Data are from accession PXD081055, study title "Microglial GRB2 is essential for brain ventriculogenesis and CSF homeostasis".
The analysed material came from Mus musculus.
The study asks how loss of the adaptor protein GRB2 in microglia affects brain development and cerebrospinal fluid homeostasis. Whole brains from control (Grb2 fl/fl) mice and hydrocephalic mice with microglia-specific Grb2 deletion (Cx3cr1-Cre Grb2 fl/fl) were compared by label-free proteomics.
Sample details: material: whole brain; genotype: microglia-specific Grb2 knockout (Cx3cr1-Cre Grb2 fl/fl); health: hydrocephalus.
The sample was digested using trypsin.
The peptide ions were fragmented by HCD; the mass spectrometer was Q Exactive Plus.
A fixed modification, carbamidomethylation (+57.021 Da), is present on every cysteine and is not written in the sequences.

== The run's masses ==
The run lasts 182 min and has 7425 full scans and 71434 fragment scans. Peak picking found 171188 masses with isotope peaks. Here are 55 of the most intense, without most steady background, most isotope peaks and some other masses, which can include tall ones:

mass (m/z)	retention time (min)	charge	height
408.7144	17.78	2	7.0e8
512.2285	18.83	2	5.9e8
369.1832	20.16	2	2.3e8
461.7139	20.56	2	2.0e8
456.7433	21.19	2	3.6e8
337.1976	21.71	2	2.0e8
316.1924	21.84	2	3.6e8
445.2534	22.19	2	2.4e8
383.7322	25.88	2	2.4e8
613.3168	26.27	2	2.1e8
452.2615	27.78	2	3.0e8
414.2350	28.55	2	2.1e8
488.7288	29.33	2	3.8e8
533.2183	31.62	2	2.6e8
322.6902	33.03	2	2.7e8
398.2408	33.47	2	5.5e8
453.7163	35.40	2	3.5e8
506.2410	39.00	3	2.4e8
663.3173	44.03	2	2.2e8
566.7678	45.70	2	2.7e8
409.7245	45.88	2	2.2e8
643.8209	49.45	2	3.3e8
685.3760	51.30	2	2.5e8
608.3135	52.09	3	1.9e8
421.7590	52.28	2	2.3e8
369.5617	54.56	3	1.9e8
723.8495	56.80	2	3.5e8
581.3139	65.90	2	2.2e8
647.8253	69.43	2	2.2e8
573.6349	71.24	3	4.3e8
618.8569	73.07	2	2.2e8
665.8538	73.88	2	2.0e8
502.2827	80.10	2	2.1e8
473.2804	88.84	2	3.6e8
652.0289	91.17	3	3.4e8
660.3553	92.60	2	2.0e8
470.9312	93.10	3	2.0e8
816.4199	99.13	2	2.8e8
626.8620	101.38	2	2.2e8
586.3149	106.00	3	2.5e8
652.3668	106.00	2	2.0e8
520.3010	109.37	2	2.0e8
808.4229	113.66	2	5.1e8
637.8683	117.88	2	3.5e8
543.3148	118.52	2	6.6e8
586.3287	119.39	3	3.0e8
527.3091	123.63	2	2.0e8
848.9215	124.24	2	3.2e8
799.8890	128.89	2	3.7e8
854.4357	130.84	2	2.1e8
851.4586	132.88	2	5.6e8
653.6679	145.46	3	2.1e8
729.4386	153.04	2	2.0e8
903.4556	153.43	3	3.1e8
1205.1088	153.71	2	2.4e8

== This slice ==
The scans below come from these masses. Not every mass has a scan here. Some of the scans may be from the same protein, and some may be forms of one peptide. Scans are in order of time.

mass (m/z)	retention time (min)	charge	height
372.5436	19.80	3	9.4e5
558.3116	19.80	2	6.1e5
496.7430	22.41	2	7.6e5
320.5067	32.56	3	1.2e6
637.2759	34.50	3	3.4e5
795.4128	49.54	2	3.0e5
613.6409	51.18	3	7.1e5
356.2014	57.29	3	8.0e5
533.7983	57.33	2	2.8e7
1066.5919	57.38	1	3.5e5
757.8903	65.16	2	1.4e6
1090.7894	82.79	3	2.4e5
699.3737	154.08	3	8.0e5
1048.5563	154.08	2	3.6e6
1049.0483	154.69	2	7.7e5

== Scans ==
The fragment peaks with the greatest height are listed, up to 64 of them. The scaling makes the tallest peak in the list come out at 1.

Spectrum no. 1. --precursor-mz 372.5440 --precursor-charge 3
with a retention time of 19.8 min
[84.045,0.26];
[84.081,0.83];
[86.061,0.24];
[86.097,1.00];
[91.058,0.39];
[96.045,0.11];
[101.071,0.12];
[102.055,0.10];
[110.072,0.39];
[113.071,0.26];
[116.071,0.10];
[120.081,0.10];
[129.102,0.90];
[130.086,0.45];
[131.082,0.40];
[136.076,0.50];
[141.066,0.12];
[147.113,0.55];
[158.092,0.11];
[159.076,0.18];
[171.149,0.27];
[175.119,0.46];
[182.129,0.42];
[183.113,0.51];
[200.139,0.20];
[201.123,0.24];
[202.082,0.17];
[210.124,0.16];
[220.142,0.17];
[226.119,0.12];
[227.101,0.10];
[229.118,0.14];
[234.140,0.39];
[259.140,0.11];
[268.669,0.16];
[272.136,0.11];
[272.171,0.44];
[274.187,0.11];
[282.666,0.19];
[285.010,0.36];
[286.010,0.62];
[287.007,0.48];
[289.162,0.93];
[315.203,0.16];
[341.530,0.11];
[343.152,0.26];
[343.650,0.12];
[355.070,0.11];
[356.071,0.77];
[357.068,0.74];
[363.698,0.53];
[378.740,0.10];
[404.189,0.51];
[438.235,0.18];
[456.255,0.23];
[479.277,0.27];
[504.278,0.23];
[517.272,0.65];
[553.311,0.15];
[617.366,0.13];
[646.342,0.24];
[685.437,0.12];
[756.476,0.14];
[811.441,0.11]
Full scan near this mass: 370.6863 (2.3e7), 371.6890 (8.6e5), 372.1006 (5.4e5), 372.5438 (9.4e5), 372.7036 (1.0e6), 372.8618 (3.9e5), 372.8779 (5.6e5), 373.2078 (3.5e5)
Annotation:
- y1 +K, 147.113
- y3 +PA, 315.203
- y6 +TRI, 685.437
- y7 +A, 756.476
- y7++, 378.740
- y9++ +SN, 479.277
- b2 +GT, 159.076
- y1-H2O, 129.102
- y1-NH3, 130.086
- y2-H2O, 200.139
- y2-NH3, 201.123
- b2-H2O, 141.066
- a2, 131.082
- immonium K-NH3, 84.081
- immonium L/I, 86.097
Best candidate: GTSNATRIPAK
Assignment confidence: confident, 99%
Protein: Microtubule-associated protein tau (Mapt, P10637)

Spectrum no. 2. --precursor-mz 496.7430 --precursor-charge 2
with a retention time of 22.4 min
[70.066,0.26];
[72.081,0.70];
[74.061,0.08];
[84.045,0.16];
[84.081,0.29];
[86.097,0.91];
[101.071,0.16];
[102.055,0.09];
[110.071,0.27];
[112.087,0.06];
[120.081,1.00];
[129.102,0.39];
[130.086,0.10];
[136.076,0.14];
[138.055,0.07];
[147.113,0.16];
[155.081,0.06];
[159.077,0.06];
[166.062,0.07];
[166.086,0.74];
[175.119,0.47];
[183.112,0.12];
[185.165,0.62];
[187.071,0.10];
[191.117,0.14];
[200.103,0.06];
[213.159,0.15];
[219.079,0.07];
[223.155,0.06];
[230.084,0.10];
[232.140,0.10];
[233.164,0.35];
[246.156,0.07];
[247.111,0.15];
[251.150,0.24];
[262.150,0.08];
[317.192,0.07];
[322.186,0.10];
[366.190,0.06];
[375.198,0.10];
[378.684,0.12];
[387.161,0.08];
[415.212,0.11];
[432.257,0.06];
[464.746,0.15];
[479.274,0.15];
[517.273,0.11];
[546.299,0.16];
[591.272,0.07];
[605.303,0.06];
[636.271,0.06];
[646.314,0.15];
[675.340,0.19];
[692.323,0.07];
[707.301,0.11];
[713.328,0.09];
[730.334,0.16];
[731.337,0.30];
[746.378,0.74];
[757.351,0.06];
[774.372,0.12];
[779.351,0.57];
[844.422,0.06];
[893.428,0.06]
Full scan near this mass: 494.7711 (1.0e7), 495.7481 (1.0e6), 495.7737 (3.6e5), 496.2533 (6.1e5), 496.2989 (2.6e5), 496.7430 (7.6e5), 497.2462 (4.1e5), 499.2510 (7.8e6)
Annotation:
- y1 +R, 175.119
- y2 +G, 232.140
- y4 +SI, 432.257
- y5 +N, 546.299
- y6 +E, 675.340
- y7 +A, 746.378
- b2 +VM[+15.9949], 247.111
- b2-CH4SO, 183.112
- parent-CH4SO++, 464.746
- immonium V, 72.081
- immonium E-H2O, 84.045
- immonium L/I, 86.097
- immonium E, 102.055
- immonium R-NH3, 112.087
Best candidate: VM[+15.9949]AENSIGR
Assignment confidence: confident, 99%
Protein: Neuronal cell adhesion molecule (Nrcam, Q810U4)

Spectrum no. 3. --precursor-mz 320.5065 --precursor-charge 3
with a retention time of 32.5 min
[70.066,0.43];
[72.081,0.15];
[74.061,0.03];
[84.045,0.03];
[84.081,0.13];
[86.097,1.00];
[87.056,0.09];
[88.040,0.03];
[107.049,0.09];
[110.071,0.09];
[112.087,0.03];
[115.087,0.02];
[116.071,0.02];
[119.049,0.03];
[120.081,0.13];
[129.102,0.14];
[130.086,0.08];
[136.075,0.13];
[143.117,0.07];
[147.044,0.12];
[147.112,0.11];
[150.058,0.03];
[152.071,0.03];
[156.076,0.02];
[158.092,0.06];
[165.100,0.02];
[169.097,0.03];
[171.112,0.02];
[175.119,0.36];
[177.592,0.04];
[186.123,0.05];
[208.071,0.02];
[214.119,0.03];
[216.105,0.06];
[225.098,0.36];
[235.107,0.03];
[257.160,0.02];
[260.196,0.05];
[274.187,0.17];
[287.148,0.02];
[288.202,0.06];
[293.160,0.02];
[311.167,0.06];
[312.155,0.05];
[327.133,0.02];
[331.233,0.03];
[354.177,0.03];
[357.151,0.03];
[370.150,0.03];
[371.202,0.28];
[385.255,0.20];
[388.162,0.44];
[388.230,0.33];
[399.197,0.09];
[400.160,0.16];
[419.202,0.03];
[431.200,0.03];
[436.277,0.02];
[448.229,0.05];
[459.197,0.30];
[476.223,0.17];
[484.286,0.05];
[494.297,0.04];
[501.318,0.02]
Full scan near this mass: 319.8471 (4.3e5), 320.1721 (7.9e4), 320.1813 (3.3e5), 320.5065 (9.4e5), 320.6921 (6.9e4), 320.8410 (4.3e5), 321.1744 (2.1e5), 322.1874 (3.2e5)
Annotation:
- y1 +R, 175.119
- y2 +V, 274.187
- y3 +N, 388.230
- y4 +L, 501.318
- b2 +SH, 225.098
- b3 +Y, 388.162
- b4 +A, 459.197
- y1-NH3, 158.092
- y2-NH3, 257.160
- y3-NH3, 371.202
- y4-NH3, 484.286
- b3-H2O, 370.150
- a4, 431.200
- int NV-CO, 186.123
- int NV, 214.119
- int YA, 235.107
- immonium V, 72.081
- immonium L/I, 86.097
- immonium N, 87.056
- immonium H, 110.071
- immonium R-NH3, 112.087
- immonium Y, 136.075
Best candidate: SHYALNVR
Assignment confidence: confident, 99%
Protein: Neuronal cell adhesion molecule (Nrcam, Q810U4)

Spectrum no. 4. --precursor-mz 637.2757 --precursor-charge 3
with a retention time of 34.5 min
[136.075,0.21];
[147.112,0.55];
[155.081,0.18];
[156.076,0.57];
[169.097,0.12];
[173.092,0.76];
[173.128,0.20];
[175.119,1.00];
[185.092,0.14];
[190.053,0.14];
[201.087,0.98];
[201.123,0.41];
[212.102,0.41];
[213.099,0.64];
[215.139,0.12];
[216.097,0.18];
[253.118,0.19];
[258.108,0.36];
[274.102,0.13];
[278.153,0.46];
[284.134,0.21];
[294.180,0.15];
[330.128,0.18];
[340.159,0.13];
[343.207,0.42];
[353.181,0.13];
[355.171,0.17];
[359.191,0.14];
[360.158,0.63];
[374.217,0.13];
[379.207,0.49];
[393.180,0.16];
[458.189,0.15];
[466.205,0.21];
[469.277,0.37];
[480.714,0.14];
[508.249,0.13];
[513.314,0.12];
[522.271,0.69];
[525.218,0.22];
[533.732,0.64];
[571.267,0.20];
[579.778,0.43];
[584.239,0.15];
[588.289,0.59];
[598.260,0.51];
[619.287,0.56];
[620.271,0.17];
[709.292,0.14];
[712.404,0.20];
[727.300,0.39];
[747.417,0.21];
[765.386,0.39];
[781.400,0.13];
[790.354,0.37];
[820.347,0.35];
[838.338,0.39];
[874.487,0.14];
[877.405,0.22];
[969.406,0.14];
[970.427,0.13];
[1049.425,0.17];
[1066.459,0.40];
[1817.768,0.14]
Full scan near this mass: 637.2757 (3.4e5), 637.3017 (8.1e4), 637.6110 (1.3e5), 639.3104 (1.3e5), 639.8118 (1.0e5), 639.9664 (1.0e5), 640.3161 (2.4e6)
Annotation:
- y1 +H, 156.076
- y2 +G, 213.099
- y3 +A, 284.134
- y4 +A, 355.171
- y6 +DQ, 598.260
- y7 +E, 727.300
- y9 +NQ, 969.406
- y10 +P, 1066.459
- y10++, 533.732
- b2 +AE, 201.087
- b3 +E, 330.128
- b5 +AG, 458.189
- b6 +I, 571.267
- y5-NH3, 466.205
- y7-H2O, 709.292
- y8-NH3, 838.338
- y10-NH3, 1049.425
- y10-NH3++, 525.218
- a2, 173.092
- int EAG, 258.108
- int GDT, 274.102
- int PNQ, 340.159
Best candidate: AEEAGIGDTPNQEDQAAGH
Assignment confidence: confident, 99%
Protein: Microtubule-associated protein tau (Mapt, P10637)

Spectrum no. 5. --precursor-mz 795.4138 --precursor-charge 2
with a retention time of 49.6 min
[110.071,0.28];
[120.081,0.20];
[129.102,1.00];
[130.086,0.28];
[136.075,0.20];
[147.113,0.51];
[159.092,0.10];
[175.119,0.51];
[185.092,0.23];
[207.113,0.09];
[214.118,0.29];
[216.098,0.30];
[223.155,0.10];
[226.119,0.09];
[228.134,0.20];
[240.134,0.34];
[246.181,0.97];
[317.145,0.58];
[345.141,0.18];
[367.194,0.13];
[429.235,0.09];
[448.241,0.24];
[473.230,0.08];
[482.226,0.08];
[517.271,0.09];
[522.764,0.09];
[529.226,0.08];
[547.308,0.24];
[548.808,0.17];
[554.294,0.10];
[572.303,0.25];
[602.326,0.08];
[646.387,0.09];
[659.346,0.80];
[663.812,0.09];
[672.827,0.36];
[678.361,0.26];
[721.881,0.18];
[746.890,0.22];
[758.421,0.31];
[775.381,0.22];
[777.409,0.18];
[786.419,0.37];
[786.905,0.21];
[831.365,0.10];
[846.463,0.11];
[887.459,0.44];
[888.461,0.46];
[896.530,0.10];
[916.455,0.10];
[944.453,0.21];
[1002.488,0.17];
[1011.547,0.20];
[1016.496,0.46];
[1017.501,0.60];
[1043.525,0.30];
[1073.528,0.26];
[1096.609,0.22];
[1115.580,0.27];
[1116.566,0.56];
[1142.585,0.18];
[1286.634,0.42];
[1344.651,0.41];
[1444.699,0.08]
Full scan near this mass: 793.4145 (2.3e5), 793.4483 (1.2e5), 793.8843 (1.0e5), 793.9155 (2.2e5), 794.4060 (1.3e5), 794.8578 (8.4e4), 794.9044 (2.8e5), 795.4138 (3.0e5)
Annotation:
- y1 +K, 147.113
- y2 +V, 246.181
- y4 +SD, 448.241
- y5 +V, 547.308
- y6 +V, 646.387
- y8 +HL, 896.530
- y9 +D, 1011.547
- y12++ +TDK, 678.361
- y13++ +S, 721.881
- b7, 831.365
- b8 +L, 944.453
- b9 +V, 1043.525
- b10 +V, 1142.585
- b12 +SD, 1344.651
- b12++, 672.827
- y1-H2O, 129.102
- y1-NH3, 130.086
- b12-H2O++, 663.812
- a2, 207.113
- a8, 916.455
- parent-H2O++, 786.419
- parent-NH3++, 786.905
- immonium H, 110.071
- immonium F, 120.081
Best candidate: FSTDKDHLVVSDVK
Assignment confidence: confident, 99%
Protein: Neuronal cell adhesion molecule (Nrcam, Q810U4)

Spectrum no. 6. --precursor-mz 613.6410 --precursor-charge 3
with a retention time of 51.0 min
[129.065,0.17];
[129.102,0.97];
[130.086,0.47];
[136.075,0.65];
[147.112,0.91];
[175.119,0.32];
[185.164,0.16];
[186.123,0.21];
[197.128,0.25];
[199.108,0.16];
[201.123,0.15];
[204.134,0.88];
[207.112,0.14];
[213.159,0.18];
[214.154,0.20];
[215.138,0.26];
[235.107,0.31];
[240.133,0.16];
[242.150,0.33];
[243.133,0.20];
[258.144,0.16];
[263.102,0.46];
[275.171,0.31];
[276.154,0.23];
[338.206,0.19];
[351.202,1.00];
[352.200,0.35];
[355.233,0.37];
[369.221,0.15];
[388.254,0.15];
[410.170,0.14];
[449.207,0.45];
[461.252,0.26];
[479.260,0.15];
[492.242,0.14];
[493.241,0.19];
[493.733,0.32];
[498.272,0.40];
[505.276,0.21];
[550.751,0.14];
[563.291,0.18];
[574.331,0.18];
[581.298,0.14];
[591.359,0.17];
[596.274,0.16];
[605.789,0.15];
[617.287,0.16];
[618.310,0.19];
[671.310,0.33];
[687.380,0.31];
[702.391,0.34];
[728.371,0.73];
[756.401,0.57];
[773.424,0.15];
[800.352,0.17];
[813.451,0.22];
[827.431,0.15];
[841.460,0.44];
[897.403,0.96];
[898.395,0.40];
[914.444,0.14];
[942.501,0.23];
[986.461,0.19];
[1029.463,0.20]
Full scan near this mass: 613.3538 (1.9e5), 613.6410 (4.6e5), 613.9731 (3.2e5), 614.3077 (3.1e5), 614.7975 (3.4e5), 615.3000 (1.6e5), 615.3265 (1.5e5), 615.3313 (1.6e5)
Annotation:
- y1 +K, 147.112
- y6, 671.310
- y7 +E, 800.352
- y8 +P, 897.403
- y8++, 449.207
- b5, 581.298
- b6 +F, 728.371
- b7 +L, 841.460
- b8 +T, 942.501
- y1-H2O, 129.102
- y1-NH3, 130.086
- y5-H2O, 596.274
- b5-H2O, 563.291
Best candidate: ERPPTFLTPEGNESHK
Assignment confidence: probable, 90%
Protein: Neuronal cell adhesion molecule (Nrcam, Q810U4)

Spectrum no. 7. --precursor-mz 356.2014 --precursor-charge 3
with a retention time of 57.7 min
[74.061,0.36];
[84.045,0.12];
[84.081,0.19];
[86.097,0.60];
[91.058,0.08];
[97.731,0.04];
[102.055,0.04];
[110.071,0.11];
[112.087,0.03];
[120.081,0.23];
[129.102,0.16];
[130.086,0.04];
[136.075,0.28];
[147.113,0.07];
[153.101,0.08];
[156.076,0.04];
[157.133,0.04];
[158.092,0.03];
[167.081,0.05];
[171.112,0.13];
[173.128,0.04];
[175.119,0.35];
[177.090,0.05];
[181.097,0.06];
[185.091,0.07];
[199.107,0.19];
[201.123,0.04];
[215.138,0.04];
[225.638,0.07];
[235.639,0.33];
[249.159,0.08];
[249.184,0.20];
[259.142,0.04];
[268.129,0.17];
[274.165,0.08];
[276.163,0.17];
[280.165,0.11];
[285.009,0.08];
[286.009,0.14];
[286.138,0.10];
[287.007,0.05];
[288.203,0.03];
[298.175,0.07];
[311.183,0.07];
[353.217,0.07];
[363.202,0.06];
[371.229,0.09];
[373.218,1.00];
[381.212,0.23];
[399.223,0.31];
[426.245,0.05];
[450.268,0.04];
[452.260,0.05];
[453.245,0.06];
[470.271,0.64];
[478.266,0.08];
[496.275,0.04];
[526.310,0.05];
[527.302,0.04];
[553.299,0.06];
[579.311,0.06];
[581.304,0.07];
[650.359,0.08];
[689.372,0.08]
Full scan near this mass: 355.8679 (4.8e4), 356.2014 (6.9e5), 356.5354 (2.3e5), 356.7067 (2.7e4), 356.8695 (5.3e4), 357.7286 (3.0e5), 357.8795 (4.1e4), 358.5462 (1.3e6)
Annotation:
- y1 +R, 175.119
- y2 +T, 276.163
- y3 +P, 373.218
- y4 +P, 470.271
- y4++, 235.639
- b2 +TP, 199.107
- b3 +S, 286.138
- b4 +L, 399.223
- b5 +P, 496.275
- y1-NH3, 158.092
- y2-NH3, 259.142
- y4-H2O, 452.260
- y4-NH3, 453.245
- y6-H2O, 650.359
- b2-H2O, 181.097
- b3-H2O, 268.129
- b4-H2O, 381.212
- b5-H2O, 478.266
- b6-H2O, 579.311
- a1, 74.061
- a2, 171.112
- a4, 371.229
- int PS-H2O, 167.081
- int SL-CO, 173.128
- int PS, 185.091
- int SL, 201.123
- int PSL-H2O, 280.165
- int PSL, 298.175
- immonium L/I, 86.097
- immonium R-NH3, 112.087
Best candidate: TPSLPTPPTR
Assignment confidence: confident, 99%
Protein: Microtubule-associated protein tau (Mapt, P10637)

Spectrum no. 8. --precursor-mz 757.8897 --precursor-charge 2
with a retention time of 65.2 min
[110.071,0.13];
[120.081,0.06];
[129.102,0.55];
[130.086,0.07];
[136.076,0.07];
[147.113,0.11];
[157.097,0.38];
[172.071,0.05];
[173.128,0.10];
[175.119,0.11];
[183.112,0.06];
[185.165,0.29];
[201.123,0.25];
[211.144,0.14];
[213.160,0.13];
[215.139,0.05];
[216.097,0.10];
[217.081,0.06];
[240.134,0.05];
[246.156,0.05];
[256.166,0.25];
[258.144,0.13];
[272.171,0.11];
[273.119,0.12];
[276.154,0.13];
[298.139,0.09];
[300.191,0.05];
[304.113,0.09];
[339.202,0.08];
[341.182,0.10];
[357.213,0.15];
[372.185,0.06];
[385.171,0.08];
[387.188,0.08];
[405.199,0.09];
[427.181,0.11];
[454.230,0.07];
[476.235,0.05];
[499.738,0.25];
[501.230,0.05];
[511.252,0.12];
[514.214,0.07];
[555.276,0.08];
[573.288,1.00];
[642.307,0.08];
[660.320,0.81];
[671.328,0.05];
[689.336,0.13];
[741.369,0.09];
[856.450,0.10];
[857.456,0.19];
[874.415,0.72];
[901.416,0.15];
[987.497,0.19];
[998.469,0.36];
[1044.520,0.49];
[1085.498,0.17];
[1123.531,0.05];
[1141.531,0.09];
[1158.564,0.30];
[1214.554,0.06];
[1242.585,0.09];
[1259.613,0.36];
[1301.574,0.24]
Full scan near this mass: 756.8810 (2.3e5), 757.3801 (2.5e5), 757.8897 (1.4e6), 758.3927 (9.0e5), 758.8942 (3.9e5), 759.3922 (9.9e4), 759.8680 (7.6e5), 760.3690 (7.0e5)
Annotation:
- y1 +K, 147.113
- y2 +E, 276.154
- y3 +E, 405.199
- y4 +A, 476.235
- y5 +P, 573.288
- y6 +S, 660.320
- y8 +DV, 874.415
- y9 +L, 987.497
- y10 +G, 1044.520
- y11 +N, 1158.564
- y12 +T, 1259.613
- b2 +GV, 157.097
- b3 +V, 256.166
- b4 +T, 357.213
- y1-NH3, 130.086
- y2-H2O, 258.144
- y3-H2O, 387.188
- y5-H2O, 555.276
- y6-H2O, 642.307
- y11-NH3, 1141.531
- y12-NH3, 1242.585
- y13-NH3++, 671.328
- b4-H2O, 339.202
- b5-NH3, 454.230
- b6-NH3, 511.252
- a2, 129.102
- int NG, 172.071
- int VT-CO, 173.128
- int VT-H2O, 183.112
- int VT, 201.123
- int TN, 216.097
- int TNG, 273.119
- int PAE, 298.139
- int VVT, 300.191
- int VTNG, 372.185
- int SPAE, 385.171
- int PAEE, 427.181
Best candidate: GVVTNGLDVSPAEEK
Assignment confidence: confident, 99%
Protein: Neurofilament medium polypeptide (Nefm, P08553)

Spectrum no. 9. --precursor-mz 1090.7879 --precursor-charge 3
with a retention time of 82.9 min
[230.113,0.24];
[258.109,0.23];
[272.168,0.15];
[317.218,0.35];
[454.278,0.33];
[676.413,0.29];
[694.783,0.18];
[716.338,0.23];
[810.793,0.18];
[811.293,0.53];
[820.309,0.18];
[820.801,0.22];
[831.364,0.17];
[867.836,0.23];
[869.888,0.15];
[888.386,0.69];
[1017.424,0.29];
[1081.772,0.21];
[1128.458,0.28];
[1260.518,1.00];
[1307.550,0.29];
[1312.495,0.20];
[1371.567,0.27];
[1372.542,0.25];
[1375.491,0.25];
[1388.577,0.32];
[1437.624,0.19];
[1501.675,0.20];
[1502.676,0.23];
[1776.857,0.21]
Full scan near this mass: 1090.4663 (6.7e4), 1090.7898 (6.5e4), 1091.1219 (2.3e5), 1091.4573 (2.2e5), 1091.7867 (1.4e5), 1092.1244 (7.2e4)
Annotation:
- y3 +GLK, 317.218
- y4 +H, 454.278
- y6 +M[+15.9949]D, 716.338
- y7 +D, 831.364
- y8 +G, 888.386
- y9 +E, 1017.424
- y11 +DQ, 1260.518
- y12 +Q, 1388.577
- y12++, 694.783
- y13 +L, 1501.675
- b2 +QE, 258.109
- y10-NH3, 1128.458
- y12-NH3, 1371.567
- b12-NH3, 1375.491
- a2, 230.113
- y13 isotope, 1502.676
Best candidate: QEFDTM[+15.9949]EDHAGDYTLLQDQEGDM[+15.9949]DHGLK
Assignment confidence: probable, 90%
Protein: Microtubule-associated protein tau (Mapt, P10637)

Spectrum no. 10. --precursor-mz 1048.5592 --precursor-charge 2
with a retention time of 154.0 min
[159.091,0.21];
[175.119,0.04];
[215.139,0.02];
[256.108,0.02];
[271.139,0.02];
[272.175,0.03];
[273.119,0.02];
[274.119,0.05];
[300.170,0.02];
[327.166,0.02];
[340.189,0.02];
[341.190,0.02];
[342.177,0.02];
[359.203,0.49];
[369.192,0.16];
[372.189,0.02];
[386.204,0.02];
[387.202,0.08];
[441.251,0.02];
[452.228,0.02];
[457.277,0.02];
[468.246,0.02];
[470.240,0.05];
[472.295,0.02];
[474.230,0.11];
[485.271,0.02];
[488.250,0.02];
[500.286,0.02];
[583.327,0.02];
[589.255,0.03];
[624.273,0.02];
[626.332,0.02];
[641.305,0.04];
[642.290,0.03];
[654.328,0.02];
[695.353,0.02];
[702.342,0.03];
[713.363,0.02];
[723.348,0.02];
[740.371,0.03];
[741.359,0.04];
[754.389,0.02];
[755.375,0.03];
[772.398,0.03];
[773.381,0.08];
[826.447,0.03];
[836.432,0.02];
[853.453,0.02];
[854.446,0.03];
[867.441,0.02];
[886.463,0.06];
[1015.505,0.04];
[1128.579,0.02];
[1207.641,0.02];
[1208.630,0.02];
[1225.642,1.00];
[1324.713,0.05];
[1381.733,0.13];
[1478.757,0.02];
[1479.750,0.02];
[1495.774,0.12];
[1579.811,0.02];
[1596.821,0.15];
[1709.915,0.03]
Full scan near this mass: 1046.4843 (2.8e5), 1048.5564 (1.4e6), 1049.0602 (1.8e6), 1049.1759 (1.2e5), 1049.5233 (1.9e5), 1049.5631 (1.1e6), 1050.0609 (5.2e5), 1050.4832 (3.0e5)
Annotation:
- y1 +R, 175.119
- y3 +PS, 359.203
- y4 +D, 474.230
- y5 +D, 589.255
- y6 +L, 702.342
- y7 +A, 773.381
- y8 +I, 886.463
- y9 +E, 1015.505
- y10 +I, 1128.579
- y11 +P, 1225.642
- y12 +V, 1324.713
- y13 +G, 1381.733
- y14 +N, 1495.774
- y15 +T, 1596.821
- y16 +L, 1709.915
- b3 +ISW, 387.202
- b4 +L, 500.286
- b7 +TNG, 772.398
- y3-H2O, 341.190
- y3-NH3, 342.177
- y11-H2O, 1207.641
- y14-NH3, 1478.757
- b3-H2O, 369.192
- b5-H2O, 583.327
- b7-H2O, 754.389
- b7-NH3, 755.375
- b8-H2O, 853.453
- b8-NH3, 854.446
- a4, 472.295
- int LT, 215.139
- int SW-H2O, 256.108
- int NGV, 271.139
- int WL-CO, 272.175
- int TNG, 273.119
- int SW, 274.119
- int WL, 300.170
- int PIE, 340.189
- int TNGV, 372.189
- int LTNG, 386.204
- int SWLT, 488.250
- immonium W, 159.091
- y14-NH3 isotope, 1479.750
Best candidate: ISWLTNGVPIEIALDDPSR
Assignment confidence: confident, 99%
Protein: Neuronal cell adhesion molecule (Nrcam, Q810U4)

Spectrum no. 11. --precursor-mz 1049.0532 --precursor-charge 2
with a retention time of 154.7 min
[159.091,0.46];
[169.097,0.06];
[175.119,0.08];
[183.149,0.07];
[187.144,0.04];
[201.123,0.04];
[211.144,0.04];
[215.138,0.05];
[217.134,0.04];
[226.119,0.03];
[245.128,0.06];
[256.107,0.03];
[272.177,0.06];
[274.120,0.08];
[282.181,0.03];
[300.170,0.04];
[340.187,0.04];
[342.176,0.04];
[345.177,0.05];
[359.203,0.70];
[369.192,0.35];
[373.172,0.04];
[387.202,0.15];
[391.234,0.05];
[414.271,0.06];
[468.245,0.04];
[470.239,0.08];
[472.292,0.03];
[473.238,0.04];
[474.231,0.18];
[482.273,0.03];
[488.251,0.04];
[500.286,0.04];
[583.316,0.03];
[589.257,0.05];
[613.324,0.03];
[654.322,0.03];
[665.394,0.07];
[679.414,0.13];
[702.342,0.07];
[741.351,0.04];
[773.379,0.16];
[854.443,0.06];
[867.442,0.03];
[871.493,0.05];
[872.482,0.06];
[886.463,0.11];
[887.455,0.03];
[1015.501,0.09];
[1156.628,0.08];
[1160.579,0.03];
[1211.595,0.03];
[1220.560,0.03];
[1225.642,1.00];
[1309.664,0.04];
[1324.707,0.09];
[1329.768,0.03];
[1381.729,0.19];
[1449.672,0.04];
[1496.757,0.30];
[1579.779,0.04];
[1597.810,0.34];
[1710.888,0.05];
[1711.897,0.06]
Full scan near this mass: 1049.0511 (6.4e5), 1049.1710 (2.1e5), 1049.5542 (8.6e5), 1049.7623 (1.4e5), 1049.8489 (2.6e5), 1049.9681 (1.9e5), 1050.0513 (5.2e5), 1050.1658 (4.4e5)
Against scan 10, the neutral mass is about 0.99 Da heavier. Shared peaks include that scan's y3, y4, y5, y6, y8, y9, y11 and y13. Shifted by that mass: that scan's b7 to 773.379, y14 to 1496.757, y15 to 1597.810, y16 to 1710.888.
Annotation:
- y1 +R, 175.119
- y3 +PS, 359.203
- y4 +D, 474.231
- y5 +D, 589.257
- y6 +L, 702.342
- y8 +IA, 886.463
- y9 +E, 1015.501
- y11 +PI, 1225.642
- y11++, 613.324
- y13 +GV, 1381.729
- y14 +N[+0.9840], 1496.757
- y15 +T, 1597.810
- y16 +L, 1710.888
- b2 +IS, 201.123
- b3 +W, 387.202
- b4 +L, 500.286
- b7 +TN[+0.9840]G, 773.379
- b12, 1324.707
- y2-NH3, 245.128
- y3-NH3, 342.176
- b3-H2O, 369.192
- b4-H2O, 482.273
- b8-H2O, 854.443
- a4, 472.292
- int PI-CO, 183.149
- int LT-CO, 187.144
- int PI, 211.144
- int LT, 215.138
- int SW-H2O, 256.107
- int WL-CO, 272.177
- int SW, 274.120
- int WL, 300.170
- int PIE, 340.187
- int TN[+0.9840]GV, 373.172
- int SWLT, 488.251
- immonium W, 159.091
- y16 isotope, 1711.897
Best candidate: ISWLTN[+0.9840]GVPIEIALDDPSR
Assignment confidence: probable, 90%
Protein: Neuronal cell adhesion molecule (Nrcam, Q810U4)

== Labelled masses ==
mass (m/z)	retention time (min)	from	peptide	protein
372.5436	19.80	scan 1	GTSNATRIPAK	Mapt
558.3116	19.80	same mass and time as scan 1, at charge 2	GTSNATRIPAK	Mapt
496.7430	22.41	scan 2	VM[+15.9949]AENSIGR	Nrcam
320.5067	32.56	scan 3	SHYALNVR	Nrcam
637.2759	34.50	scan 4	AEEAGIGDTPNQEDQAAGH	Mapt
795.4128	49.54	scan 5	FSTDKDHLVVSDVK	Nrcam
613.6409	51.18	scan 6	ERPPTFLTPEGNESHK	Nrcam
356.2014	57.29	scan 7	TPSLPTPPTR	Mapt
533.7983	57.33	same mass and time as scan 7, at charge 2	TPSLPTPPTR	Mapt
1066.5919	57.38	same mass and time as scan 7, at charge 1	TPSLPTPPTR	Mapt
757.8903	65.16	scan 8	GVVTNGLDVSPAEEK	Nefm
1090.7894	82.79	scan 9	QEFDTM[+15.9949]EDHAGDYTLLQDQEGDM[+15.9949]DHGLK	Mapt
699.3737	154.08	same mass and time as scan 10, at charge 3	ISWLTNGVPIEIALDDPSR	Nrcam
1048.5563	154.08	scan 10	ISWLTNGVPIEIALDDPSR	Nrcam
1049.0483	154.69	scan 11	ISWLTN[+0.9840]GVPIEIALDDPSR	Nrcam

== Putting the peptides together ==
- Scans 1, 4, 7 and 9: 4 peptides of Microtubule-associated protein tau (Mapt, P10637). These scans cover residues 6-33, 92-110, 456-466 and 504-513 of its 733 residues.
- Scans 2, 3, 5, 6, 10 and 11: 5 peptides of Neuronal cell adhesion molecule (Nrcam, Q810U4). These scans cover residues 259-274, 386-404, 588-601, 715-723 and 916-923 of its 1256 residues.